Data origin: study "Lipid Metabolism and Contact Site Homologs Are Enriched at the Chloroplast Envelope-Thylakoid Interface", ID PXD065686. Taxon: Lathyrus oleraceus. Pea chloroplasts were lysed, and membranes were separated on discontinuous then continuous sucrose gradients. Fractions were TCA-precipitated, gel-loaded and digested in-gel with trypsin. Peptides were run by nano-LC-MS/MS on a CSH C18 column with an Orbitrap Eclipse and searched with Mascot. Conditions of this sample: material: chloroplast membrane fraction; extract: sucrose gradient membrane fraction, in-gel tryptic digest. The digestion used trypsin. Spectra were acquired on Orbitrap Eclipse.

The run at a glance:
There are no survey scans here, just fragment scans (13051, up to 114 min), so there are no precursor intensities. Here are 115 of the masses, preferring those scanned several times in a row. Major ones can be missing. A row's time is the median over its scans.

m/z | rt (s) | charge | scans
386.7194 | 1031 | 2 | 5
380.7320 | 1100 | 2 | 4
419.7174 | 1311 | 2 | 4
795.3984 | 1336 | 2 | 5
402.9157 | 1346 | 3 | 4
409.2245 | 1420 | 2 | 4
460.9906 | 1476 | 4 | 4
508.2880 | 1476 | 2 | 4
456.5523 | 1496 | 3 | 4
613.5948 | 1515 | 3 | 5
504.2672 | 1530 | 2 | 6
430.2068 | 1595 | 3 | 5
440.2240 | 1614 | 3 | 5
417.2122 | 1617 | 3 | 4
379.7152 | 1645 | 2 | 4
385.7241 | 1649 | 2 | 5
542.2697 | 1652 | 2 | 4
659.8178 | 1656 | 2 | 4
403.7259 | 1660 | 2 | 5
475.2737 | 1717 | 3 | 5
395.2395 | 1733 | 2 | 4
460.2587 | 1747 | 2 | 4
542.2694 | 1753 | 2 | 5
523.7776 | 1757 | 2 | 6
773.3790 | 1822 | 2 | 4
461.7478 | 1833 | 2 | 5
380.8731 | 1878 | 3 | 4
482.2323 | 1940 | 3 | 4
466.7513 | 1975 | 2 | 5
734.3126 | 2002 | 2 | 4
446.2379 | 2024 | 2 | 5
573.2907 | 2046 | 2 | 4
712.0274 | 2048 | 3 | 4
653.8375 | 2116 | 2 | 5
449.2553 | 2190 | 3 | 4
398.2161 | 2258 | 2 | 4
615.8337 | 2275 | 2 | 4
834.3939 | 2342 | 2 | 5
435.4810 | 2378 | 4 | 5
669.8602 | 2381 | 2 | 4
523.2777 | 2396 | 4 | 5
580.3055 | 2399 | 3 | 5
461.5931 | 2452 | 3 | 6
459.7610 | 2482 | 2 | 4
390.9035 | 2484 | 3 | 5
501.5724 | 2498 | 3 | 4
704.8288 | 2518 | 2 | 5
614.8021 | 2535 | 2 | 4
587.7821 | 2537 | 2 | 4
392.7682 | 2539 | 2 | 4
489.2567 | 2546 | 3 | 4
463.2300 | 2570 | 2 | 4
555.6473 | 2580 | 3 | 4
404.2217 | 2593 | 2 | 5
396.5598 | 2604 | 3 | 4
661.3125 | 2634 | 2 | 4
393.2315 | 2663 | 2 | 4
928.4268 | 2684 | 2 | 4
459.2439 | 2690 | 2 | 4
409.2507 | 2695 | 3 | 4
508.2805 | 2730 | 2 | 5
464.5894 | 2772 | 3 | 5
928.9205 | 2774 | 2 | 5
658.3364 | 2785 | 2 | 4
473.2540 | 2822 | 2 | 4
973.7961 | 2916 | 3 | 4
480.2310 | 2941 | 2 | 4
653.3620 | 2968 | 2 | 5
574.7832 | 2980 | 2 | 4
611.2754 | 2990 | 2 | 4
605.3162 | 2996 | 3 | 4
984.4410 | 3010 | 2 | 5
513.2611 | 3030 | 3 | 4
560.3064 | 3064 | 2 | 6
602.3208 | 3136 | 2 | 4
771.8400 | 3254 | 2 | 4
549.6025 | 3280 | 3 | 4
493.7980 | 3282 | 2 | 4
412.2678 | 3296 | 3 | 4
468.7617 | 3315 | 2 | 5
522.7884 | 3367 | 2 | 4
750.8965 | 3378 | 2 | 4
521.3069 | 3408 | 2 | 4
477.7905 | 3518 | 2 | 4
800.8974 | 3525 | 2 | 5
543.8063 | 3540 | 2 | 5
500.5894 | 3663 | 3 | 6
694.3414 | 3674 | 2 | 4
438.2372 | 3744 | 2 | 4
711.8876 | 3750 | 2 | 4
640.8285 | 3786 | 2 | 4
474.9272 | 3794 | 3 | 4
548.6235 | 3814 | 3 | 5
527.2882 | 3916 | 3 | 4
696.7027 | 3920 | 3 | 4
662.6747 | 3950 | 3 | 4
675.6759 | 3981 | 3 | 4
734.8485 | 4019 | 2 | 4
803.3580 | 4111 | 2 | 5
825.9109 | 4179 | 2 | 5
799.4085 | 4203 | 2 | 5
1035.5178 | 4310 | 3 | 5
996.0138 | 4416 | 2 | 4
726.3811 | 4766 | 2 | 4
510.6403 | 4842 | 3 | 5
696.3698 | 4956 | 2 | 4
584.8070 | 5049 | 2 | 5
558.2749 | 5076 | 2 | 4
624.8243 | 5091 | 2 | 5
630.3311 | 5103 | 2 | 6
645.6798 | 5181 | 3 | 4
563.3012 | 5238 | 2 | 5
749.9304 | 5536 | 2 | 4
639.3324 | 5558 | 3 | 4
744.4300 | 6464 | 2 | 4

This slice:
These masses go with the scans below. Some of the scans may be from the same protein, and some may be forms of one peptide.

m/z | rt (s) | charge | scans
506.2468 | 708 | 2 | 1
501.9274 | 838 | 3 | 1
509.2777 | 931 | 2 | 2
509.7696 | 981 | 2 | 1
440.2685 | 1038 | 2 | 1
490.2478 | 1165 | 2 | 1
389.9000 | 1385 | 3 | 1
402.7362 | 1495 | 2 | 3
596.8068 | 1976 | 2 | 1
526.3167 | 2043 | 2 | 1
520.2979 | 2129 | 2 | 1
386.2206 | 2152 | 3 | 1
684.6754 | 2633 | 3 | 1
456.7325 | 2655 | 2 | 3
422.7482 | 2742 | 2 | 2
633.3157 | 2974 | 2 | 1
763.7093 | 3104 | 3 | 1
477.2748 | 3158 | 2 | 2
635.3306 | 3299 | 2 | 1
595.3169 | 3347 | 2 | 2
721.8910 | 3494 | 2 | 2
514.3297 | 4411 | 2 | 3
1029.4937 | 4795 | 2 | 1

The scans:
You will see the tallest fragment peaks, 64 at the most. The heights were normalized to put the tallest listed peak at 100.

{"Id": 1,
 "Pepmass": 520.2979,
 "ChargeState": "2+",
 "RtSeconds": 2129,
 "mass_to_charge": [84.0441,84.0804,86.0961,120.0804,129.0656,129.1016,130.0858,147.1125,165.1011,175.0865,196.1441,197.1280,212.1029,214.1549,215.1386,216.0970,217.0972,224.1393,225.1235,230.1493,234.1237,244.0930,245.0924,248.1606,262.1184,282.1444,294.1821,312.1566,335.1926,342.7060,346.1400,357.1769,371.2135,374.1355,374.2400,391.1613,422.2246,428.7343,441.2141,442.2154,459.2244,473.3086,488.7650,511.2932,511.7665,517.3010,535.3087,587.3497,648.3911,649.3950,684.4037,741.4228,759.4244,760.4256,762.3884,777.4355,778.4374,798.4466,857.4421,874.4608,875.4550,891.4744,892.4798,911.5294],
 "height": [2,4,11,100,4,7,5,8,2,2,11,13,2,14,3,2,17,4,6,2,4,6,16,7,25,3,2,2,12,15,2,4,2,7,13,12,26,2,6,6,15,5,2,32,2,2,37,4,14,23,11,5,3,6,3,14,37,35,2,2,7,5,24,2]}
ID: QIGGPNVGGLK [almost certain, 99%]
From: Rhodanese-like domain-containing protein 4 (KIW84_045442, A0A9D5ARR1)
Matched peaks: 147.1125 y1 +K, 374.2400 y4 +GGL, 473.3086 y5 +V, 587.3497 y6 +N, 294.1821 y6 2+, 684.4037 y7 +P, 342.7060 y7 2+, 741.4228 y8 +G, 371.2135 y8 2+, 798.4466 y9 +G, 911.5294 y10 +I, 129.1016 y1-H2O, 130.0858 y1-NH3, 224.1393 b2-H2O, 225.1235 b2-NH3, 282.1444 b3-NH3, 762.3884 b9-H2O, 214.1549 a2, 511.2932 prec-H2O 2+, 212.1029 int GGP, 84.0441 immonium Q-NH3, 84.0804 immonium K-NH3, 86.0961 immonium L/I
Probably mixed in: FNEIISSTK [z=2] - 248.1606 y2, 262.1184 b2, 335.1926 y3, 391.1613 b3, 422.2246 y4, 535.3087 y5, 648.3911 y6, 777.4355 y7, 891.4744 y8

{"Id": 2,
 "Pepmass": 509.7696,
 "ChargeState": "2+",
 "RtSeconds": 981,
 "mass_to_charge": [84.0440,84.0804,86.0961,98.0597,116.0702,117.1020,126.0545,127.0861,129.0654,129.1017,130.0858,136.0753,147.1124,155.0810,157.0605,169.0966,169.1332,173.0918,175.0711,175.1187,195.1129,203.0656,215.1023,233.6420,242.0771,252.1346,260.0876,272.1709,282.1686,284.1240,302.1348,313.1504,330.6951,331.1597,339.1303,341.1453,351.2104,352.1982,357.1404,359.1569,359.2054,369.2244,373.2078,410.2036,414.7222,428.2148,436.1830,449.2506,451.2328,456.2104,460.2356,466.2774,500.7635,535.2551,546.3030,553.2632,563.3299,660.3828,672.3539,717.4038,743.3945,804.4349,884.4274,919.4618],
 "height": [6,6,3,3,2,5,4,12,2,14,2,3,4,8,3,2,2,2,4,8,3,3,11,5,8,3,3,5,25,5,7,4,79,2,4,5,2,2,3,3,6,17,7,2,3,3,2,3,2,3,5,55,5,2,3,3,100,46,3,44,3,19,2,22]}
ID: VN(+0.98)SGPPPPPR [almost certain, 99%]
From: RNA-binding protein cp29b (KIW84_061957, A0A9D4W3X4)
Matched peaks: 175.1187 y1 +R, 272.1709 y2 +P, 369.2244 y3 +P, 466.2774 y4 +P, 563.3299 y5 +P, 282.1686 y5 2+, 660.3828 y6 +P, 330.6951 y6 2+, 717.4038 y7 +G, 359.2054 y7 2+, 804.4349 y8 +S, 919.4618 y9 +N(+0.98), 460.2356 y9 2+, 215.1023 b2 +VN(+0.98), 302.1348 b3 +S, 359.1569 b4 +G, 456.2104 b5 +P, 553.2632 b6 +P, 352.1982 y3-NH3, 449.2506 y4-NH3, 546.3030 y5-NH3, 451.2328 y9-H2O 2+, 284.1240 b3-H2O, 341.1453 b4-H2O, 535.2551 b6-H2O, 331.1597 a4, 428.2148 a5, 500.7635 prec-H2O 2+, 127.0861 int GP-CO, 155.0810 int GP, 175.0711 int N(+0.98)S-CO, 195.1129 int PP, 203.0656 int N(+0.98)S, 242.0771 int N(+0.98)SG-H2O, 252.1346 int GPP, 260.0876 int N(+0.98)SG, 357.1404 int N(+0.98)SGP

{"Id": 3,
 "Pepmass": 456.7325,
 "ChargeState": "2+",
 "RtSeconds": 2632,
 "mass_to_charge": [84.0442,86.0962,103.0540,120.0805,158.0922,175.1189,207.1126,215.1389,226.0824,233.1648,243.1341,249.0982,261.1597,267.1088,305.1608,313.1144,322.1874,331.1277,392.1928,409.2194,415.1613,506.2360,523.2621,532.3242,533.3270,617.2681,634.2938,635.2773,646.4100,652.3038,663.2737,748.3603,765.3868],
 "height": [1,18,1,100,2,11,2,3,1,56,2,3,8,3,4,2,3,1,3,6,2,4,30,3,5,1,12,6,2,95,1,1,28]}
ID: FLENSFR [almost certain, 99%]
From: Outer envelope protein 80 (KIW84_057916, A0A9D4X4X6)
Matched peaks: 175.1189 y1 +R, 322.1874 y2 +F, 409.2194 y3 +S, 523.2621 y4 +N, 652.3038 y5 +E, 765.3868 y6 +L, 261.1597 b2 +FL, 158.0922 y1-NH3, 305.1608 y2-NH3, 392.1928 y3-NH3, 506.2360 y4-NH3, 634.2938 y5-H2O, 635.2773 y5-NH3, 748.3603 y6-NH3, 233.1648 a2, 215.1389 int LE-CO, 243.1341 int LE, 84.0442 immonium E-H2O, 86.0962 immonium L/I, 120.0805 immonium F

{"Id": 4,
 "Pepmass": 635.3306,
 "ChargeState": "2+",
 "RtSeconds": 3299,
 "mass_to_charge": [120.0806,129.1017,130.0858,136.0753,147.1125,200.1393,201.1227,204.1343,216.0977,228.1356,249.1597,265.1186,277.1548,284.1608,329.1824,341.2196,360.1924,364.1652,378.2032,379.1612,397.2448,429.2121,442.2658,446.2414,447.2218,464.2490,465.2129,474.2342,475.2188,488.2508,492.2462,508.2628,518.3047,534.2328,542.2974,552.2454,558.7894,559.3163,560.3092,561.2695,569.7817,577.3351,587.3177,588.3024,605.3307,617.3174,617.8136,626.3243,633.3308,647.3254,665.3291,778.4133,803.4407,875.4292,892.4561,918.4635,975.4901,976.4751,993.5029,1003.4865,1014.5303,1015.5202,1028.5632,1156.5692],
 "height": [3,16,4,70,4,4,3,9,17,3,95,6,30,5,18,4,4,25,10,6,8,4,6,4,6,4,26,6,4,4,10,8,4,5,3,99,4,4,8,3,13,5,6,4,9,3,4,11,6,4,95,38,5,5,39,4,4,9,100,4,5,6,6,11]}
ID: LYTNLISTC(+57.02)GK [almost certain, 99%]
From: PROP1-like PPR domain-containing protein (KIW84_074136, A0A9D4VTC2)
Matched peaks: 147.1125 y1 +K, 204.1343 y2 +G, 364.1652 y3 +C(+57.02), 465.2129 y4 +T, 552.2454 y5 +S, 665.3291 y6 +I, 778.4133 y7 +L, 892.4561 y8 +N, 993.5029 y9 +T, 1156.5692 y10 +Y, 277.1548 b2 +LY, 378.2032 b3 +T, 492.2462 b4 +N, 605.3307 b5 +L, 129.1017 y1-H2O, 130.0858 y1-NH3, 534.2328 y5-H2O, 875.4292 y8-NH3, 975.4901 y9-H2O, 976.4751 y9-NH3, 488.2508 y9-H2O 2+, 569.7817 y10-H2O 2+, 360.1924 b3-H2O, 474.2342 b4-H2O, 475.2188 b4-NH3, 587.3177 b5-H2O, 588.3024 b5-NH3, 249.1597 a2, 464.2490 a4, 577.3351 a5, 626.3243 prec-H2O 2+, 200.1393 int NL-CO, 201.1227 int IS, 216.0977 int TN, 228.1356 int NL, 265.1186 int YT, 329.1824 int TNL, 341.2196 int NLI, 379.1612 int YTN, 442.2658 int TNLI, 136.0753 immonium Y

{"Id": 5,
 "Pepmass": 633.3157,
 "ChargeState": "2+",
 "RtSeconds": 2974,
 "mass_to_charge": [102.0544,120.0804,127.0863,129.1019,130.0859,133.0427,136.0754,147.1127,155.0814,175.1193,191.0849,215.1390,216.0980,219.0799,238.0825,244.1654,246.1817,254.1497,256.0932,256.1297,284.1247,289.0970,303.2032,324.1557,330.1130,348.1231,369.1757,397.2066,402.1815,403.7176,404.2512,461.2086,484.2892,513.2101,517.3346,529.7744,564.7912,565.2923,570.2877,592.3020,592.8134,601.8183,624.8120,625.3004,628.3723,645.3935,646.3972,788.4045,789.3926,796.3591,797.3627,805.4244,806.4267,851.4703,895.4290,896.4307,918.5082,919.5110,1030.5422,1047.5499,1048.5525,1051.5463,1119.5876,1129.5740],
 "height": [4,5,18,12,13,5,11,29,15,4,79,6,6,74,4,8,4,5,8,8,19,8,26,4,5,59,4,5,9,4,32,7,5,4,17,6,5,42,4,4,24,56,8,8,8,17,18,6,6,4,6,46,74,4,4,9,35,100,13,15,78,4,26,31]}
ID: M(+15.99)AELC(+57.02)QLTGVK [almost certain, 99%]
From: NADP-dependent oxidoreductase domain-containing protein (KIW84_057180, A0A9D4X0A7)
Matched peaks: 147.1127 y1 +K, 246.1817 y2 +V, 303.2032 y3 +G, 404.2512 y4 +T, 517.3346 y5 +L, 645.3935 y6 +Q, 805.4244 y7 +C(+57.02), 918.5082 y8 +L, 1047.5499 y9 +E, 219.0799 b2 +M(+15.99)A, 348.1231 b3 +E, 461.2086 b4 +L, 129.1019 y1-H2O, 130.0859 y1-NH3, 628.3723 y6-NH3, 788.4045 y7-NH3, 155.0814 b2-CH4SO, 284.1247 b3-CH4SO, 330.1130 b3-H2O, 397.2066 b4-CH4SO, 191.0849 a2, 215.1390 int LT, 289.0970 int C(+57.02)Q, 402.1815 int LC(+57.02)Q, 102.0544 immonium E, 133.0427 immonium C(cam)

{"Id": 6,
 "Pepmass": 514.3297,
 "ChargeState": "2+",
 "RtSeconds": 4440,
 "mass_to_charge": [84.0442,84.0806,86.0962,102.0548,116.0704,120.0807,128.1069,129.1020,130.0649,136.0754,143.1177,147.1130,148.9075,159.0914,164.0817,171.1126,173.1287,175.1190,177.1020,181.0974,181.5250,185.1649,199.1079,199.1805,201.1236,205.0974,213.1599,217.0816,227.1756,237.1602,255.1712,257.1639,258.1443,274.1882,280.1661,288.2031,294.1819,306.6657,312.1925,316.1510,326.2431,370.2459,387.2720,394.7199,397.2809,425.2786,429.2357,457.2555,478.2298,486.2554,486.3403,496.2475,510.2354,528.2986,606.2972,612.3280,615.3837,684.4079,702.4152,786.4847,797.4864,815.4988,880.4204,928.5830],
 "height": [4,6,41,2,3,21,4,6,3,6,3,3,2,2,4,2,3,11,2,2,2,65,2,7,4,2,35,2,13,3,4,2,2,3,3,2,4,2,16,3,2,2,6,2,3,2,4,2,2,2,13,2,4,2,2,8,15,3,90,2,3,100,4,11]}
ID: VLISEVLVR [almost certain, 99%]
From: Outer envelope protein 80 (KIW84_057916, A0A9D4X4X6)
Matched peaks: 175.1190 y1 +R, 274.1882 y2 +V, 387.2720 y3 +L, 486.3403 y4 +V, 615.3837 y5 +E, 702.4152 y6 +S, 815.4988 y7 +I, 928.5830 y8 +L, 213.1599 b2 +VL, 326.2431 b3 +I, 257.1639 y2-NH3, 370.2459 y3-NH3, 684.4079 y6-H2O, 797.4864 y7-H2O, 185.1649 a2, 173.1287 int IS-CO, 199.1805 int LI-CO, 201.1236 int IS, 217.0816 int SE, 227.1756 int LI, 316.1510 int SEV, 429.2357 int ISEV, 84.0442 immonium E-H2O, 86.0962 immonium L/I, 102.0548 immonium E

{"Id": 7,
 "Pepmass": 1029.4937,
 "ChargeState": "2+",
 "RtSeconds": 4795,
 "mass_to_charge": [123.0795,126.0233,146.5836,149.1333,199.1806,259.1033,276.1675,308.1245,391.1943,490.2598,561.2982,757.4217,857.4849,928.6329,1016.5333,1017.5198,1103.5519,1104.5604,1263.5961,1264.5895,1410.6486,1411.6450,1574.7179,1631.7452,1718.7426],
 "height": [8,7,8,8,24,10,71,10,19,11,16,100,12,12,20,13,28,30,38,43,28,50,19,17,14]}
ID: IINSGYFC(+57.02)SC(+57.02)VPVAVDTR [almost certain, 99%]
From: Outer envelope protein 80 (KIW84_057916, A0A9D4X4X6)
Matched peaks: 276.1675 y2 +TR, 391.1943 y3 +D, 490.2598 y4 +V, 561.2982 y5 +A, 757.4217 y7 +PV, 1016.5333 y9 +C(+57.02)V, 1103.5519 y10 +S, 1263.5961 y11 +C(+57.02), 1410.6486 y12 +F, 199.1806 a2, 259.1033 int NSG, 308.1245 int SGY, 1104.5604 y10 isotope, 1264.5895 y11 isotope

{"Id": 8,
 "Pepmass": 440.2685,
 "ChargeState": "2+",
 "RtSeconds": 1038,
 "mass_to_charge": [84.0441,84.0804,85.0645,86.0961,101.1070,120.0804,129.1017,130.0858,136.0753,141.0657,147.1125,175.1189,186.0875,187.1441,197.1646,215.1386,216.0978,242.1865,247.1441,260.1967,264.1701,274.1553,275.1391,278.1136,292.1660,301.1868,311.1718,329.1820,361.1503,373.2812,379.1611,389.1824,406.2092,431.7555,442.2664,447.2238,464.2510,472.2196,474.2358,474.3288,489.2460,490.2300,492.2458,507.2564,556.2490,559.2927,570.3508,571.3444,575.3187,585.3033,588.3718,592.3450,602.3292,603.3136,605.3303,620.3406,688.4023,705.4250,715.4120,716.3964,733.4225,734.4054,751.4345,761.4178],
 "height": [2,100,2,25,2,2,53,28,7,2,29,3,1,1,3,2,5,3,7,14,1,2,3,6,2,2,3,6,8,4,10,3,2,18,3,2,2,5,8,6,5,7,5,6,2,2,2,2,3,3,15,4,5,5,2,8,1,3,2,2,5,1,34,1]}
ID: KYNTLLK [almost certain, 99%]
From: PROP1-like PPR domain-containing protein (KIW84_074136, A0A9D4VTC2)
Matched peaks: 147.1125 y1 +K, 260.1967 y2 +L, 373.2812 y3 +L, 474.3288 y4 +T, 588.3718 y5 +N, 751.4345 y6 +Y, 292.1660 b2 +KY, 406.2092 b3 +N, 507.2564 b4 +T, 620.3406 b5 +L, 733.4225 b6 +L, 129.1017 y1-H2O, 130.0858 y1-NH3, 242.1865 y2-H2O, 571.3444 y5-NH3, 734.4054 y6-NH3, 274.1553 b2-H2O, 275.1391 b2-NH3, 389.1824 b3-NH3, 489.2460 b4-H2O, 490.2300 b4-NH3, 602.3292 b5-H2O, 603.3136 b5-NH3, 715.4120 b6-H2O, 716.3964 b6-NH3, 101.1070 a1, 264.1701 a2, 592.3450 a5, 705.4250 a6, 431.7555 prec-NH3 2+, 187.1441 int TL-CO, 215.1386 int TL, 216.0978 int NT, 278.1136 int YN, 311.1718 int NTL-H2O, 329.1820 int NTL, 361.1503 int YNT-H2O, 379.1611 int YNT, 442.2664 int NTLL, 492.2458 int YNTL, 84.0804 immonium K-NH3, 86.0961 immonium L/I, 136.0753 immonium Y

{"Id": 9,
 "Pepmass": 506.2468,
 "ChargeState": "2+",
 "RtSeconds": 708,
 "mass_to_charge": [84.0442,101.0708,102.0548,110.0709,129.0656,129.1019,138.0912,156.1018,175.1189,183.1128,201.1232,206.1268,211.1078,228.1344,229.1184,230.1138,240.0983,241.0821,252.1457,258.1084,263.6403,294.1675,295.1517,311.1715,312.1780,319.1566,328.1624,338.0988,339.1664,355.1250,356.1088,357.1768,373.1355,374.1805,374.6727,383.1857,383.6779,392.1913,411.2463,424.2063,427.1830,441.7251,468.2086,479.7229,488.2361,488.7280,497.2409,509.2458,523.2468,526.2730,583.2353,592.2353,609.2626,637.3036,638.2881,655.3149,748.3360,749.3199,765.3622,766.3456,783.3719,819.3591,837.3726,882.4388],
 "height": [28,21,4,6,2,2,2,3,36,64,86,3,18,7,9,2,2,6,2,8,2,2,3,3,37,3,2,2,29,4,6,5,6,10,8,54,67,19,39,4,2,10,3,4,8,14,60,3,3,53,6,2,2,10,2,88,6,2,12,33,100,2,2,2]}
ID: EVQEDVHR [almost certain, 99%]
From: Outer envelope protein 80 (KIW84_057916, A0A9D4X4X6)
Matched peaks: 175.1189 y1 +R, 312.1780 y2 +H, 411.2463 y3 +V, 526.2730 y4 +D, 263.6403 y4 2+, 655.3149 y5 +E, 328.1624 y5 2+, 783.3719 y6 +Q, 392.1913 y6 2+, 882.4388 y7 +V, 441.7251 y7 2+, 229.1184 b2 +EV, 357.1768 b3 +Q, 837.3726 b7, 294.1675 y2-H2O, 295.1517 y2-NH3, 509.2458 y4-NH3, 637.3036 y5-H2O, 638.2881 y5-NH3, 319.1566 y5-H2O 2+, 765.3622 y6-H2O, 766.3456 y6-NH3, 383.1857 y6-H2O 2+, 383.6779 y6-NH3 2+, 211.1078 b2-H2O, 339.1664 b3-H2O, 468.2086 b4-H2O, 583.2353 b5-H2O, 819.3591 b7-H2O, 102.0548 a1, 201.1232 a2, 497.2409 prec-H2O 2+, 228.1344 int VQ, 230.1138 int QE-CO, 240.0983 int QE-H2O, 258.1084 int QE, 355.1250 int QED-H2O, 373.1355 int QED, 84.0442 immonium E-H2O, 101.0708 immonium Q, 110.0709 immonium H

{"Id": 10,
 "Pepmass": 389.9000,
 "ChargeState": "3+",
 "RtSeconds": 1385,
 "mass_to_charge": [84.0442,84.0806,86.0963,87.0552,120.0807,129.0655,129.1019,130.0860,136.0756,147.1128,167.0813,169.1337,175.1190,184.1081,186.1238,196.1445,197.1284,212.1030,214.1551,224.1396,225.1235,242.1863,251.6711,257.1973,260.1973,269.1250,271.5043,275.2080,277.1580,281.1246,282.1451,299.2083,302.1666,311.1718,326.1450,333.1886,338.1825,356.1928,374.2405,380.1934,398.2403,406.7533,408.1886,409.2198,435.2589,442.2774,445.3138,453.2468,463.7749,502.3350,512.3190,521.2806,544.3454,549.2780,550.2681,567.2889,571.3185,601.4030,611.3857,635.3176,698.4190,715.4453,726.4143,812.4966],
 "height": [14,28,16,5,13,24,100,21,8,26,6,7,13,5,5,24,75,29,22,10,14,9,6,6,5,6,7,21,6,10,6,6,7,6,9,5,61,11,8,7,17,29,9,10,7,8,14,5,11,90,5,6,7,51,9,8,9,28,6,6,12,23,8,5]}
Against scan 1, the neutral mass is about 128.10 Da heavier. The peaks in common include scan 1's y1. Shifted by that mass, divided by the ion's charge: scan 1's y4 to 502.3350 (y5 here), y5 to 601.4030 (y6 here), y6 to 715.4453 (y7 here), y7 to 812.4966 (y8 here), y7 2+ to 406.7533 (y8 2+ here).
ID: QIGGPNVGGLKK [almost certain, 99%]
From: Rhodanese-like domain-containing protein 4 (KIW84_045442, A0A9D5ARR1)
Matched peaks: 147.1128 y1 +K, 275.2080 y2 +K, 445.3138 y4 +GL, 502.3350 y5 +G, 251.6711 y5 2+, 601.4030 y6 +V, 715.4453 y7 +N, 812.4966 y8 +P, 406.7533 y8 2+, 463.7749 y10 2+ +GG, 356.1928 b4, 453.2468 b5 +P, 567.2889 b6 +N, 129.1019 y1-H2O, 130.0860 y1-NH3, 257.1973 y2-H2O, 698.4190 y7-NH3, 398.2403 y8-NH3 2+, 224.1396 b2-H2O, 225.1235 b2-NH3, 282.1451 b3-NH3, 338.1825 b4-H2O, 549.2780 b6-H2O, 550.2681 b6-NH3, 214.1551 a2, 184.1081 int PN-CO, 212.1030 int PN, 242.1863 int LK, 269.1250 int GPN, 299.2083 int GLK, 311.1718 int PNV, 326.1450 int GGPN, 84.0442 immonium Q-NH3, 84.0806 immonium K-NH3, 86.0963 immonium L/I, 87.0552 immonium N

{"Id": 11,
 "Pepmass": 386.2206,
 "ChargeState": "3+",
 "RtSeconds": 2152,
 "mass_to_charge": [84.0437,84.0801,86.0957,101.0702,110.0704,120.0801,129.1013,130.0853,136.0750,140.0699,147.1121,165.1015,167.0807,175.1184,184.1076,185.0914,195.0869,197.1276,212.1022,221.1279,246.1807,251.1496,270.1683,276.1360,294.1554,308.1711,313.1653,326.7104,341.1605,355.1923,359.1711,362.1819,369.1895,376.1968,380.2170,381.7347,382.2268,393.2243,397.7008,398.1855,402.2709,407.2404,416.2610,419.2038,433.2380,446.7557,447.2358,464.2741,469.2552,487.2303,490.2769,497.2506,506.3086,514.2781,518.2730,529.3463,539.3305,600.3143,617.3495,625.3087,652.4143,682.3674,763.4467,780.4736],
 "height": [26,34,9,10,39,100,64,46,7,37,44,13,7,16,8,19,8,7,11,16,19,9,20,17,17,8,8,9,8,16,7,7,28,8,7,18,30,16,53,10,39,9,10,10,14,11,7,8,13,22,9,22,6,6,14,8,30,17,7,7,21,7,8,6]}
ID: QTFQLHGVVK [almost certain, 99%]
From: Sulfite reductase [ferredoxin], chloroplastic (SIR, Q75NZ0)
Matched peaks: 147.1121 y1 +K, 246.1807 y2 +V, 402.2709 y4 +GV, 539.3305 y5 +H, 270.1683 y5 2+, 652.4143 y6 +L, 326.7104 y6 2+, 780.4736 y7 +Q, 464.2741 y8 2+ +F, 129.1013 y1-H2O, 130.0853 y1-NH3, 763.4467 y7-NH3, 382.2268 y7-NH3 2+, 212.1022 b2-H2O, 359.1711 b3-H2O, 487.2303 b4-H2O, 600.3143 b5-H2O, 369.1895 b6-H2O 2+, 397.7008 b7-H2O 2+, 447.2358 b8-H2O 2+, 101.0702 a1, 380.2170 prec-H2O 3+, 195.0869 int HG, 251.1496 int LH, 276.1360 int FQ, 294.1554 int HGV, 308.1711 int LHG, 393.2243 int HGVV, 407.2404 int LHGV, 84.0437 immonium Q-NH3, 84.0801 immonium K-NH3, 86.0957 immonium L/I, 110.0704 immonium H, 120.0801 immonium F

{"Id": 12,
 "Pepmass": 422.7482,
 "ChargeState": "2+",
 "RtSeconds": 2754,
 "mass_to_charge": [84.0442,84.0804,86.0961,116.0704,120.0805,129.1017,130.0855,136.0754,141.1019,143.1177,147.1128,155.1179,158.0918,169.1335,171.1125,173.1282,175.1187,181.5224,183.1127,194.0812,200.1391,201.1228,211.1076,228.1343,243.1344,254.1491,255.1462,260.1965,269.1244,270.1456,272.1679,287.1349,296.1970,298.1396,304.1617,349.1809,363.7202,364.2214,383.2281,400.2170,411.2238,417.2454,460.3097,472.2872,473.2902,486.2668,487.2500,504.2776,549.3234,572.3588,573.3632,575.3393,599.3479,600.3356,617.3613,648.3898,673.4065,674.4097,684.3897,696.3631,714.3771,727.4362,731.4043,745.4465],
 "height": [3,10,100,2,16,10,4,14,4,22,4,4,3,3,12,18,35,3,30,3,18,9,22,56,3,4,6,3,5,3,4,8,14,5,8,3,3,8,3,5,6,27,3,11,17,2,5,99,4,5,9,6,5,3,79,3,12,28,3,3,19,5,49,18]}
ID: LNISLER [more likely than not, 70%] or LNLSLER [less likely, 30%]
The sequence fits with Ile and with Leu.
From: Outer envelope protein 80 (KIW84_057916, A0A9D4X4X6)
Matched peaks (top candidate): 175.1187 y1 +R, 304.1617 y2 +E, 417.2454 y3 +L, 504.2776 y4 +S, 617.3613 y5 +I, 731.4043 y6 +N, 228.1343 b2 +LN, 158.0918 y1-NH3, 287.1349 y2-NH3, 400.2170 y3-NH3, 486.2668 y4-H2O, 487.2500 y4-NH3, 599.3479 y5-H2O, 600.3356 y5-NH3, 714.3771 y6-NH3, 211.1076 b2-NH3, 411.2238 b4-NH3, 200.1391 a2, 173.1282 int IS-CO, 183.1127 int IS-H2O, 201.1228 int IS, 243.1344 int LE, 84.0442 immonium E-H2O, 86.0961 immonium L/I

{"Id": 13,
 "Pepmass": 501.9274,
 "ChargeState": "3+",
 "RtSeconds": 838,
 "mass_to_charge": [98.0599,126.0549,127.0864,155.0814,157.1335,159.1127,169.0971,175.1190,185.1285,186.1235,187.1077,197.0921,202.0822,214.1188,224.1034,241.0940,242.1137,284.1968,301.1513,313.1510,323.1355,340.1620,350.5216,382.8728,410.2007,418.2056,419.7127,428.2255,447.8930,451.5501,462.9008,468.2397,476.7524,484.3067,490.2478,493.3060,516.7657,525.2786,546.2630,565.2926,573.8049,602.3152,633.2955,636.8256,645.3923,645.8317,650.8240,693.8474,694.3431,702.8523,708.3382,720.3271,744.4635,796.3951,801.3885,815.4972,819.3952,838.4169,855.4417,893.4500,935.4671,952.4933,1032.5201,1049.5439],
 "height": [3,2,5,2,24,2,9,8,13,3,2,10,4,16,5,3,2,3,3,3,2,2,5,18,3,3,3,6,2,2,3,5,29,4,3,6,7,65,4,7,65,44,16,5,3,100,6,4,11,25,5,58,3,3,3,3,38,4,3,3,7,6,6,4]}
ID: VNSGPPPPPRENSR [almost certain, 99%]
From: RNA-binding protein cp29b (KIW84_061957, A0A9D4W3X4)
Matched peaks: 175.1190 y1 +R, 855.4417 y7, 428.2255 y7 2+, 952.4933 y8 +P, 476.7524 y8 2+, 1049.5439 y9 +P, 525.2786 y9 2+, 573.8049 y10 2+ +P, 602.3152 y11 2+ +G, 645.8317 y12 2+ +S, 702.8523 y13 2+ +N, 214.1188 b2 +VN, 301.1513 b3 +S, 838.4169 y7-NH3, 419.7127 y7-NH3 2+, 935.4671 y8-NH3, 468.2397 y8-NH3 2+, 1032.5201 y9-NH3, 516.7657 y9-NH3 2+, 565.2926 y10-NH3 2+, 636.8256 y12-H2O 2+, 693.8474 y13-H2O 2+, 694.3431 y13-NH3 2+, 197.0921 b2-NH3, 340.1620 b4-H2O, 186.1235 a2, 127.0864 int GP-CO, 155.0814 int GP, 202.0822 int NS, 224.1034 int SGP-H2O, 242.1137 int SGP

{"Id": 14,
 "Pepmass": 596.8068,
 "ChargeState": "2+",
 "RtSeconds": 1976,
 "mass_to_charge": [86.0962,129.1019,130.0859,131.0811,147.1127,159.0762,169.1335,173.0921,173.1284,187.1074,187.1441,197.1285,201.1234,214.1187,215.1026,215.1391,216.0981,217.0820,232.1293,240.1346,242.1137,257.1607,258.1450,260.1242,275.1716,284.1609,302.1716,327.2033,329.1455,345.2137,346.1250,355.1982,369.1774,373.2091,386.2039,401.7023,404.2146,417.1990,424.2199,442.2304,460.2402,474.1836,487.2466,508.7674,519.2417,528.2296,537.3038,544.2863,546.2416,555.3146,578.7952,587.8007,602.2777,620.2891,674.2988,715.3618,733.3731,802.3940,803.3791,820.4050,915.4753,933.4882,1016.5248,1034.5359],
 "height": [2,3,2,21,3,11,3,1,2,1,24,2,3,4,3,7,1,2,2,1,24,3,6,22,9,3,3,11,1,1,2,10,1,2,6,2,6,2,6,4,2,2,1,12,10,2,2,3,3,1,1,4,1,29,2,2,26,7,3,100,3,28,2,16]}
ID: SATLSLTDEQK [almost certain, 99%]
From: Outer envelope protein 80 (KIW84_057916, A0A9D4X4X6)
Matched peaks: 147.1127 y1 +K, 275.1716 y2 +Q, 404.2146 y3 +E, 519.2417 y4 +D, 620.2891 y5 +T, 733.3731 y6 +L, 820.4050 y7 +S, 933.4882 y8 +L, 1034.5359 y9 +T, 159.0762 b2 +SA, 260.1242 b3 +T, 373.2091 b4 +L, 460.2402 b5 +S, 129.1019 y1-H2O, 130.0859 y1-NH3, 257.1607 y2-H2O, 258.1450 y2-NH3, 386.2039 y3-H2O, 602.2777 y5-H2O, 715.3618 y6-H2O, 802.3940 y7-H2O, 803.3791 y7-NH3, 401.7023 y7-H2O 2+, 915.4753 y8-H2O, 1016.5248 y9-H2O, 508.7674 y9-H2O 2+, 544.2863 y10-H2O 2+, 242.1137 b3-H2O, 355.1982 b4-H2O, 442.2304 b5-H2O, 555.3146 b6-H2O, 131.0811 a2, 232.1293 a3, 345.2137 a4, 587.8007 prec-H2O 2+, 173.0921 int AT, 173.1284 int LS-CO, 187.1441 int TL-CO, 197.1285 int TL-H2O, 201.1234 int LS, 215.1391 int TL, 217.0820 int TD, 284.1609 int TLS-H2O, 302.1716 int TLS, 346.1250 int TDE, 417.1990 int SLTD, 474.1836 int TDEQ, 86.0962 immonium L/I

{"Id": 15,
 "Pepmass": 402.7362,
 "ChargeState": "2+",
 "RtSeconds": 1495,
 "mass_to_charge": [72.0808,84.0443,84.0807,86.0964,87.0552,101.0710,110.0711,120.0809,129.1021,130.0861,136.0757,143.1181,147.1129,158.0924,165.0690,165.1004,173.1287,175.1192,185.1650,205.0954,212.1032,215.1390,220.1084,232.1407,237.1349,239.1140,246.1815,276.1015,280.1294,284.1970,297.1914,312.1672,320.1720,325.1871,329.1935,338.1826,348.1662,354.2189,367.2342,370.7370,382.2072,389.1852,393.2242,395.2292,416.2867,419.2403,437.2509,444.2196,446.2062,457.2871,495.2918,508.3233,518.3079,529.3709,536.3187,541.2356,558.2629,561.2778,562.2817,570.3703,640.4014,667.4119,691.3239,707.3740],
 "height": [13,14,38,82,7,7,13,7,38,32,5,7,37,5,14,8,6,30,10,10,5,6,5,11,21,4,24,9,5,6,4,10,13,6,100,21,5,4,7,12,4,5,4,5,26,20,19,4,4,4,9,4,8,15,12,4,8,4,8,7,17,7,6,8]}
ID: M(+15.99)QIGIVK [almost certain, 99%]
From: Embryo defective 1273 (KIW84_060512, A0A9D5A5A8)
Matched peaks: 147.1129 y1 +K, 246.1815 y2 +V, 416.2867 y4 +GI, 529.3709 y5 +I, 276.1015 b2 +M(+15.99)Q, 389.1852 b3 +I, 446.2062 b4 +G, 129.1021 y1-H2O, 130.0861 y1-NH3, 640.4014 y6-NH3, 212.1032 b2-CH4SO, 325.1871 b3-CH4SO, 382.2072 b4-CH4SO, 495.2918 b5-CH4SO, 370.7370 prec-CH4SO 2+, 284.1970 int IGI, 72.0808 immonium V, 84.0443 immonium Q-NH3, 84.0807 immonium K-NH3, 86.0964 immonium L/I, 101.0710 immonium Q

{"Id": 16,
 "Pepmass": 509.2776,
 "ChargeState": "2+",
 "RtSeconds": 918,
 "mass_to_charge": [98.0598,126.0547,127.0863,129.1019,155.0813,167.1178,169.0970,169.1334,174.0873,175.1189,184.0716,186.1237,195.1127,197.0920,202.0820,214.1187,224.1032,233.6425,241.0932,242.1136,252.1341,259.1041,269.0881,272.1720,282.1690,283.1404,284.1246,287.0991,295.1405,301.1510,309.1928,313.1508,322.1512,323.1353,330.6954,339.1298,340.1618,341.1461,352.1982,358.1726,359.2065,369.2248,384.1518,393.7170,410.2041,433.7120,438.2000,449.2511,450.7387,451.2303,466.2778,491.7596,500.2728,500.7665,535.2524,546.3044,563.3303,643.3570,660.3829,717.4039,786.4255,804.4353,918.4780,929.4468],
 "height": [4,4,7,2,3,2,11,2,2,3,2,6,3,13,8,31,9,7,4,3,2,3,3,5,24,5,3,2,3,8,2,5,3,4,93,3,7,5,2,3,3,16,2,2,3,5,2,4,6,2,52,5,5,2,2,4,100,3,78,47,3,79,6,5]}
Against scan 2, this peptide measures about 0.98 Da lighter. The peaks in common include that scan's y4, y5, y5 2+, y6, y6 2+, y7, y7 2+ and y8. Shifted by that mass: scan 2's b2 to 214.1187, b3 to 301.1510, b4 to 358.1726, y9 to 918.4780.
ID: VNSGPPPPPR [almost certain, 99%]
From: RNA-binding protein cp29b (KIW84_061957, A0A9D4W3X4)
Matched peaks: 175.1189 y1 +R, 272.1720 y2 +P, 369.2248 y3 +P, 466.2778 y4 +P, 563.3303 y5 +P, 282.1690 y5 2+, 660.3829 y6 +P, 330.6954 y6 2+, 717.4039 y7 +G, 359.2065 y7 2+, 804.4353 y8 +S, 918.4780 y9 +N, 214.1187 b2 +VN, 301.1510 b3 +S, 358.1726 b4 +G, 352.1982 y3-NH3, 449.2511 y4-NH3, 546.3044 y5-NH3, 643.3570 y6-NH3, 786.4255 y8-H2O, 393.7170 y8-H2O 2+, 450.7387 y9-H2O 2+, 451.2303 y9-NH3 2+, 197.0920 b2-NH3, 283.1404 b3-H2O, 284.1246 b3-NH3, 340.1618 b4-H2O, 341.1461 b4-NH3, 438.2000 b5-NH3, 535.2524 b6-NH3, 186.1237 a2, 500.2728 prec-H2O 2+, 500.7665 prec-NH3 2+, 127.0863 int GP-CO, 155.0813 int GP, 167.1178 int PP-CO, 174.0873 int NS-CO, 184.0716 int NS-H2O, 195.1127 int PP, 202.0820 int NS, 224.1032 int SGP-H2O, 241.0932 int NSG-H2O, 242.1136 int SGP, 252.1341 int GPP, 259.1041 int NSG

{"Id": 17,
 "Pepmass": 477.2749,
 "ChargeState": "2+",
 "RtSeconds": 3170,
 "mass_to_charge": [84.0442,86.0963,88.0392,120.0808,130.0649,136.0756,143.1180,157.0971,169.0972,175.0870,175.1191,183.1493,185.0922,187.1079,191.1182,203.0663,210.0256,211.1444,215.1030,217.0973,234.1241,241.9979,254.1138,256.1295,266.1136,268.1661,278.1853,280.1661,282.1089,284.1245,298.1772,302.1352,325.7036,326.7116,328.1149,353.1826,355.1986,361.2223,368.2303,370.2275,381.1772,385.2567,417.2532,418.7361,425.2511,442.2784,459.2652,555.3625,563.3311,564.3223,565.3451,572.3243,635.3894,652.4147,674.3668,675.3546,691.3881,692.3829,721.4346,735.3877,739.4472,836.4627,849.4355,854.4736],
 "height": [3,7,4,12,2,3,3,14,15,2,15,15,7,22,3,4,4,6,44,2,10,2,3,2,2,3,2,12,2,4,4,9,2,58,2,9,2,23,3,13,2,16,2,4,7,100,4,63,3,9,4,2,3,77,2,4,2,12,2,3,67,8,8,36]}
ID: VDSPLGPLR [almost certain, 99%]
From: Outer envelope protein 80 (KIW84_057916, A0A9D4X4X6)
Matched peaks: 175.1191 y1 +R, 385.2567 y3 +PL, 442.2784 y4 +G, 555.3625 y5 +L, 278.1853 y5 2+, 652.4147 y6 +P, 326.7116 y6 2+, 739.4472 y7 +S, 370.2275 y7 2+, 854.4736 y8 +D, 215.1030 b2 +VD, 302.1352 b3 +S, 368.2303 y3-NH3, 425.2511 y4-NH3, 635.3894 y6-NH3, 721.4346 y7-H2O, 361.2223 y7-H2O 2+, 836.4627 y8-H2O, 418.7361 y8-H2O 2+, 284.1245 b3-H2O, 381.1772 b4-H2O, 187.1079 a2, 157.0971 int SP-CO, 183.1493 int PL-CO, 185.0922 int SP, 203.0663 int DS, 211.1444 int PL, 268.1661 int PLG, 280.1661 int SPL-H2O, 298.1772 int SPL, 355.1986 int SPLG, 86.0963 immonium L/I, 88.0392 immonium D

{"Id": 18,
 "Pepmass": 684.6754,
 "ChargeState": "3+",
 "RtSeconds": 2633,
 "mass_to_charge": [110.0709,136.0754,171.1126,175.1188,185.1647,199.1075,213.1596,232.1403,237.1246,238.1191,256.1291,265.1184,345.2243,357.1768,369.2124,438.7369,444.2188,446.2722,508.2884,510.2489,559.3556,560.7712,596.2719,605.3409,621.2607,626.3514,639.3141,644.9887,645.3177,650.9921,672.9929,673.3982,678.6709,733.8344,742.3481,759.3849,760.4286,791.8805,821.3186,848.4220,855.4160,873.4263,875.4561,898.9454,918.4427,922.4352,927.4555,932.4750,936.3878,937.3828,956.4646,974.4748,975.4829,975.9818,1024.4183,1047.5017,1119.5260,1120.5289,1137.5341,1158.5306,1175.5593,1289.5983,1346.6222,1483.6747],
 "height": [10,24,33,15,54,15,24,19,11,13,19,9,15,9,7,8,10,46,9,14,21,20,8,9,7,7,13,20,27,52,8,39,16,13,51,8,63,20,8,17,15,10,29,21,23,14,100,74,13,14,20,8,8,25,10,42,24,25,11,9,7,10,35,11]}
ID: TPGTIVHGNQDGN(+0.98)SNLTIGR [highly likely, 90%] or TPGTLVHGNQDGN(+0.98)SNLTIGR [less likely, 10%]
The sequence fits with Ile and with Leu.
From: Outer envelope protein 80 (KIW84_057916, A0A9D4X4X6)
Matched peaks (top candidate): 175.1188 y1 +R, 232.1403 y2 +G, 345.2243 y3 +I, 446.2722 y4 +T, 559.3556 y5 +L, 673.3982 y6 +N, 760.4286 y7 +S, 875.4561 y8 +N(+0.98), 932.4750 y9 +G, 1047.5017 y10 +D, 1175.5593 y11 +Q, 1289.5983 y12 +N, 1346.6222 y13 +G, 1483.6747 y14 +H, 742.3481 y14 2+, 791.8805 y15 2+ +V, 848.4220 y16 2+ +I, 898.9454 y17 2+ +T, 927.4555 y18 2+ +G, 975.9818 y19 2+ +P, 650.9921 y19 3+, 199.1075 b2 +TP, 256.1291 b3 +G, 357.1768 b4 +T, 1120.5289 b11, 560.7712 b11 2+, 1158.5306 y11-NH3, 733.8344 y14-NH3 2+, 918.4427 y18-H2O 2+, 238.1191 b3-H2O, 171.1126 a2, 678.6709 prec-H2O 3+, 185.1647 int IV-CO, 213.1596 int IV, 369.2124 int PGTI, 605.3409 int PGTIVH, 110.0709 immonium H

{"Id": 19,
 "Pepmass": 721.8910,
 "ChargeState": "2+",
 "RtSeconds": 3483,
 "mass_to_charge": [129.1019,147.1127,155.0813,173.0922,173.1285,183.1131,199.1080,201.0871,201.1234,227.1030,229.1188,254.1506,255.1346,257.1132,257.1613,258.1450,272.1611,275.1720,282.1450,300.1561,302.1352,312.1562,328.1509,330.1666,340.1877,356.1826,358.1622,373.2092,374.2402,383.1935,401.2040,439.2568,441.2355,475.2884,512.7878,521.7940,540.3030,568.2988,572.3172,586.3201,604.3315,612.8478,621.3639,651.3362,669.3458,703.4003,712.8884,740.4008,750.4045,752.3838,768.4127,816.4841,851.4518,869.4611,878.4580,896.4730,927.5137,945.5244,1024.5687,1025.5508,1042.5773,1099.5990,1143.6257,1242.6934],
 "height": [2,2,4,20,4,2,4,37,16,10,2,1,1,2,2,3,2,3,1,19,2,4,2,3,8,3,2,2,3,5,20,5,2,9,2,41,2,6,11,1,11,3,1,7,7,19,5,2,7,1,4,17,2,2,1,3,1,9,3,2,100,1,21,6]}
ID: AEVTPEIVETVQK [almost certain, 99%]
From: Rhodanese-like domain-containing protein 4 (KIW84_045442, A0A9D5ARR1)
Matched peaks: 147.1127 y1 +K, 275.1720 y2 +Q, 374.2402 y3 +V, 475.2884 y4 +T, 604.3315 y5 +E, 703.4003 y6 +V, 816.4841 y7 +I, 945.5244 y8 +E, 1042.5773 y9 +P, 521.7940 y9 2+, 1143.6257 y10 +T, 572.3172 y10 2+, 1242.6934 y11 +V, 201.0871 b2 +AE, 300.1561 b3 +V, 401.2040 b4 +T, 129.1019 y1-H2O, 257.1613 y2-H2O, 258.1450 y2-NH3, 586.3201 y5-H2O, 927.5137 y8-H2O, 1024.5687 y9-H2O, 1025.5508 y9-NH3, 512.7878 y9-H2O 2+, 612.8478 y11-H2O 2+, 282.1450 b3-H2O, 383.1935 b4-H2O, 173.0922 a2, 272.1611 a3, 373.2092 a4, 712.8884 prec-H2O 2+, 173.1285 int VT-CO, 183.1131 int VT-H2O, 199.1080 int TP, 201.1234 int VT, 227.1030 int PE, 229.1188 int EV, 312.1562 int EVT-H2O, 328.1509 int TPE, 330.1666 int EVT, 340.1877 int PEI, 439.2568 int PEIV, 441.2355 int TPEI, 568.2988 int PEIVE, 669.3458 int PEIVET

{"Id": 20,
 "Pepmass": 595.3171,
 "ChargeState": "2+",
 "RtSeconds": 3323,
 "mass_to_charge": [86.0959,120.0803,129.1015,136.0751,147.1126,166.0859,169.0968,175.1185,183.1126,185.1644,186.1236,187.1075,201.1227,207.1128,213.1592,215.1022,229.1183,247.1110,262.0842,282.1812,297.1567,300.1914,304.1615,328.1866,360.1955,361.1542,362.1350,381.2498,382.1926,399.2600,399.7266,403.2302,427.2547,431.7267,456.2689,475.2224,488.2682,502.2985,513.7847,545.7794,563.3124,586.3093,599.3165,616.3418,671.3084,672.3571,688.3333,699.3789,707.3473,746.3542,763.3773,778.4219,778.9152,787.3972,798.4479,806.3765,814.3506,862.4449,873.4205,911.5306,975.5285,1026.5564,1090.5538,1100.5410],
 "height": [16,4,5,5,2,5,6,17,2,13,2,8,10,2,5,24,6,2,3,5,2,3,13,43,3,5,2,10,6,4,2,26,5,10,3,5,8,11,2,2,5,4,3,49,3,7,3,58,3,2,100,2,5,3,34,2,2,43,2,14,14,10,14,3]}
ID: VDLVM(+15.99)NVVER [almost certain, 99%]
From: Outer envelope protein 80 (KIW84_057916, A0A9D4X4X6)
Matched peaks: 175.1185 y1 +R, 304.1615 y2 +E, 403.2302 y3 +V, 502.2985 y4 +V, 616.3418 y5 +N, 763.3773 y6 +M(+15.99), 382.1926 y6 2+, 862.4449 y7 +V, 431.7267 y7 2+, 975.5285 y8 +L, 488.2682 y8 2+, 1090.5538 y9 +D, 545.7794 y9 2+, 215.1022 b2 +VD, 328.1866 b3 +L, 427.2547 b4 +V, 688.3333 b6 +M(+15.99)N, 787.3972 b7 +V, 599.3165 y5-NH3, 699.3789 y6-CH4SO, 746.3542 y6-NH3, 798.4479 y7-CH4SO, 399.7266 y7-CH4SO 2+, 911.5306 y8-CH4SO, 456.2689 y8-CH4SO 2+, 1026.5564 y9-CH4SO, 513.7847 y9-CH4SO 2+, 671.3084 b6-NH3, 187.1075 a2, 300.1914 a3, 399.2600 a4, 563.3124 prec-CH4SO 2+, 586.3093 prec-H2O 2+, 185.1644 int LV-CO, 201.1227 int DL-CO, 213.1592 int LV, 229.1183 int DL, 247.1110 int VM(+15.99), 262.0842 int M(+15.99)N, 360.1955 int LVM(+15.99), 361.1542 int VM(+15.99)N, 475.2224 int DLVM(+15.99), 86.0959 immonium L/I

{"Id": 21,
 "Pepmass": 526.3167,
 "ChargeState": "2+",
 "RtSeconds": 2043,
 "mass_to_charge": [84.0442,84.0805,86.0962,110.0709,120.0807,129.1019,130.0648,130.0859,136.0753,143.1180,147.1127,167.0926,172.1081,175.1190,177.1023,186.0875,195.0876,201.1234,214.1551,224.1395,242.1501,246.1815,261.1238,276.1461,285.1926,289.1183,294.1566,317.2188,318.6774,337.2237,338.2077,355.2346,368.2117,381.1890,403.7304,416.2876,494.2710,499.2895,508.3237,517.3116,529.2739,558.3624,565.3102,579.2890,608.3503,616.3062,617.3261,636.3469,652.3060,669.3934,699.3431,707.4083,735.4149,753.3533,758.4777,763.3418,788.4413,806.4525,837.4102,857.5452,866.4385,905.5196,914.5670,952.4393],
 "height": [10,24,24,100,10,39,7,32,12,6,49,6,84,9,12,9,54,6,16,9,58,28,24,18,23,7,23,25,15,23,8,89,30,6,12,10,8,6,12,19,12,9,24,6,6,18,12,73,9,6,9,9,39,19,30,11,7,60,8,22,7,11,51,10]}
ID: HGVSIAAVAVK [almost certain, 99%]
From: NADP-dependent oxidoreductase domain-containing protein (KIW84_057180, A0A9D4X0A7)
Matched peaks: 147.1127 y1 +K, 246.1815 y2 +V, 317.2188 y3 +A, 416.2876 y4 +V, 558.3624 y6 +AA, 758.4777 y8 +SI, 857.5452 y9 +V, 914.5670 y10 +G, 195.0876 b2 +HG, 294.1566 b3 +V, 381.1890 b4 +S, 494.2710 b5 +I, 565.3102 b6 +A, 636.3469 b7 +A, 318.6774 b7 2+, 735.4149 b8 +V, 368.2117 b8 2+, 806.4525 b9 +A, 403.7304 b9 2+, 905.5196 b10 +V, 129.1019 y1-H2O, 130.0859 y1-NH3, 276.1461 b3-H2O, 788.4413 b9-H2O, 167.0926 a2, 608.3503 a7, 517.3116 prec-H2O 2+, 201.1234 int SI, 242.1501 int AAV, 355.2346 int IAAV, 84.0805 immonium K-NH3, 86.0962 immonium L/I, 110.0709 immonium H

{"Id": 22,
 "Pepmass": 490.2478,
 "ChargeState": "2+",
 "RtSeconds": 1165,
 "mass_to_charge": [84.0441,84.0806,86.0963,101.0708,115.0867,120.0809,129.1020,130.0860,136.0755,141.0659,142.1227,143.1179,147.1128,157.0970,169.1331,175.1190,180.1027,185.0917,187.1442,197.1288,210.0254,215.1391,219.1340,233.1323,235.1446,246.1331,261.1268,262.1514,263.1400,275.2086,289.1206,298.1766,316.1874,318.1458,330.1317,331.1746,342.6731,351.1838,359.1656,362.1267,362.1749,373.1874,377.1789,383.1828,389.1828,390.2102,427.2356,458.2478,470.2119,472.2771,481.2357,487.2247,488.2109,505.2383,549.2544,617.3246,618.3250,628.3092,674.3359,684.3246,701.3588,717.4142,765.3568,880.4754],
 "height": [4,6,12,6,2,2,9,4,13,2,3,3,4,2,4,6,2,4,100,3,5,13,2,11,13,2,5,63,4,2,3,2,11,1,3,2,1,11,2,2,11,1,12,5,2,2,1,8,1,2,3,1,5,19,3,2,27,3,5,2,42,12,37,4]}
ID: unknown

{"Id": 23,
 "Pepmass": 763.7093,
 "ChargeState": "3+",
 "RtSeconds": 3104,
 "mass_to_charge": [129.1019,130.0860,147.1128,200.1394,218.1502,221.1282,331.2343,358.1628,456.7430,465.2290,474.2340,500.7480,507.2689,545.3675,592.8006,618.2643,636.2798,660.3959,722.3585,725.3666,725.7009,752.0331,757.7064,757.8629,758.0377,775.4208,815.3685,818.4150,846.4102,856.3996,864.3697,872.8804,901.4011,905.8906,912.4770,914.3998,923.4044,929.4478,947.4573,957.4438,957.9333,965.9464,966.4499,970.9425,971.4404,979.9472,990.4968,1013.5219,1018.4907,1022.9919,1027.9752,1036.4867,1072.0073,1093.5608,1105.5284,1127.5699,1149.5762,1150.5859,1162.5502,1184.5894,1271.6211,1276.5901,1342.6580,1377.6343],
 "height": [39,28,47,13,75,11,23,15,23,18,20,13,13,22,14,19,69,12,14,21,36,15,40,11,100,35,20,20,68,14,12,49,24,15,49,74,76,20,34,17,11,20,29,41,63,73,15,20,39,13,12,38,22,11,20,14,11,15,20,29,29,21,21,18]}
ID: DRYNSPLTASGNTHDDTLLAK [almost certain, 99%]
From: Outer envelope protein 80 (KIW84_057916, A0A9D4X4X6)
Matched peaks: 147.1128 y1 +K, 218.1502 y2 +A, 331.2343 y3 +L, 545.3675 y5 +TL, 660.3959 y6 +D, 775.4208 y7 +D, 912.4770 y8 +H, 456.7430 y8 2+, 1013.5219 y9 +T, 507.2689 y9 2+, 1127.5699 y10 +N, 1184.5894 y11 +G, 592.8006 y11 2+, 1271.6211 y12 +S, 1342.6580 y13 +A, 722.3585 y14 2+ +T, 725.3666 y20 3+, 636.2798 b5, 846.4102 b7 +PL, 947.4573 b8 +T, 474.2340 b8 2+, 1018.4907 b9 +A, 1105.5284 b10 +S, 1162.5502 b11 +G, 1276.5901 b12 +N, 1377.6343 b13 +T, 757.8629 b14 2+ +H, 815.3685 b15 2+ +D, 872.8804 b16 2+ +D, 923.4044 b17 2+ +T, 979.9472 b18 2+ +L, 1036.4867 b19 2+ +L, 1072.0073 b20 2+ +A, 129.1019 y1-H2O, 130.0860 y1-NH3, 200.1394 y2-H2O, 818.4150 y16-H2O 2+, 618.2643 b5-H2O, 358.1628 b6-H2O 2+, 929.4478 b8-H2O, 465.2290 b8-H2O 2+, 500.7480 b9-H2O 2+, 864.3697 b16-NH3 2+, 914.3998 b17-H2O 2+, 970.9425 b18-H2O 2+, 971.4404 b18-NH3 2+, 1027.9752 b19-NH3 2+, 990.4968 a9, 757.7064 prec-H2O 3+, 758.0377 prec-NH3 3+, 725.7009 y20 3+ isotope

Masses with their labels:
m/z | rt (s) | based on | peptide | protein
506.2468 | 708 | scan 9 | EVQEDVHR | Outer envelope protein 80 (A0A9D4X4X6)
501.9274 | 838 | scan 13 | VNSGPPPPPRENSR | RNA-binding protein cp29b (A0A9D4W3X4)
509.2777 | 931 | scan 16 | VNSGPPPPPR | RNA-binding protein cp29b (A0A9D4W3X4)
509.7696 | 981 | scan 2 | VN(+0.98)SGPPPPPR | RNA-binding protein cp29b (A0A9D4W3X4)
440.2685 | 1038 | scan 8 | KYNTLLK | PROP1-like PPR domain-containing protein (A0A9D4VTC2)
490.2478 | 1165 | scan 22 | unknown | -
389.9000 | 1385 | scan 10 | QIGGPNVGGLKK | Rhodanese-like domain-containing protein 4 (A0A9D5ARR1)
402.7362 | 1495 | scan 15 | M(+15.99)QIGIVK | Embryo defective 1273 (A0A9D5A5A8)
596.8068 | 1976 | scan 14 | SATLSLTDEQK | Outer envelope protein 80 (A0A9D4X4X6)
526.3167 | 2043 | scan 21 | HGVSIAAVAVK | NADP-dependent oxidoreductase domain-containing protein (A0A9D4X0A7)
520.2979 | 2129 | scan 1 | QIGGPNVGGLK | Rhodanese-like domain-containing protein 4 (A0A9D5ARR1)
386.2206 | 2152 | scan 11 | QTFQLHGVVK | SIR
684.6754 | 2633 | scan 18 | TPGTIVHGNQDGN(+0.98)SNLTIGR | Outer envelope protein 80 (A0A9D4X4X6)
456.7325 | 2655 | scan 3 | FLENSFR | Outer envelope protein 80 (A0A9D4X4X6)
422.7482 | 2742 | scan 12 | LNISLER (I or L uncertain) | Outer envelope protein 80 (A0A9D4X4X6)
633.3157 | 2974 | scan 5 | M(+15.99)AELC(+57.02)QLTGVK | NADP-dependent oxidoreductase domain-containing protein (A0A9D4X0A7)
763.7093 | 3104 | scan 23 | DRYNSPLTASGNTHDDTLLAK | Outer envelope protein 80 (A0A9D4X4X6)
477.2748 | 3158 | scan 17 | VDSPLGPLR | Outer envelope protein 80 (A0A9D4X4X6)
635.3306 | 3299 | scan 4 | LYTNLISTC(+57.02)GK | PROP1-like PPR domain-containing protein (A0A9D4VTC2)
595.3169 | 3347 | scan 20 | VDLVM(+15.99)NVVER | Outer envelope protein 80 (A0A9D4X4X6)
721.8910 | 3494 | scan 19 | AEVTPEIVETVQK | Rhodanese-like domain-containing protein 4 (A0A9D5ARR1)
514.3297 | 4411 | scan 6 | VLISEVLVR | Outer envelope protein 80 (A0A9D4X4X6)
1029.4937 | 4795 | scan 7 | IINSGYFC(+57.02)SC(+57.02)VPVAVDTR | Outer envelope protein 80 (A0A9D4X4X6)

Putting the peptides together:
- Scans 1, 10 and 19: 3 peptides of Rhodanese-like domain-containing protein 4 (KIW84_045442, A0A9D5ARR1). These scans cover residues 168-179 and 391-403 of its 492 residues.
- Scans 2, 13 and 16: 2 peptides of RNA-binding protein cp29b (KIW84_061957, A0A9D4W3X4). These scans cover residues 156-169 of its 339 residues.
- Scans 3, 6, 7, 9, 12, 14, 17, 18, 20 and 23: 10 peptides of Outer envelope protein 80 (KIW84_057916, A0A9D4X4X6). These scans cover residues 100-110, 131-139, 172-197, 227-233, 355-364, 405-411, 445-464, 503-523 and 671-679 of its 700 residues.
- Scans 4 and 8: 2 peptides of PROP1-like PPR domain-containing protein (KIW84_074136, A0A9D4VTC2). These scans cover residues 403-409 and 501-511 of its 1087 residues.
- Scans 5 and 21: 2 peptides of NADP-dependent oxidoreductase domain-containing protein (KIW84_057180, A0A9D4X0A7). These scans cover residues 239-249 and 314-324 of its 390 residues.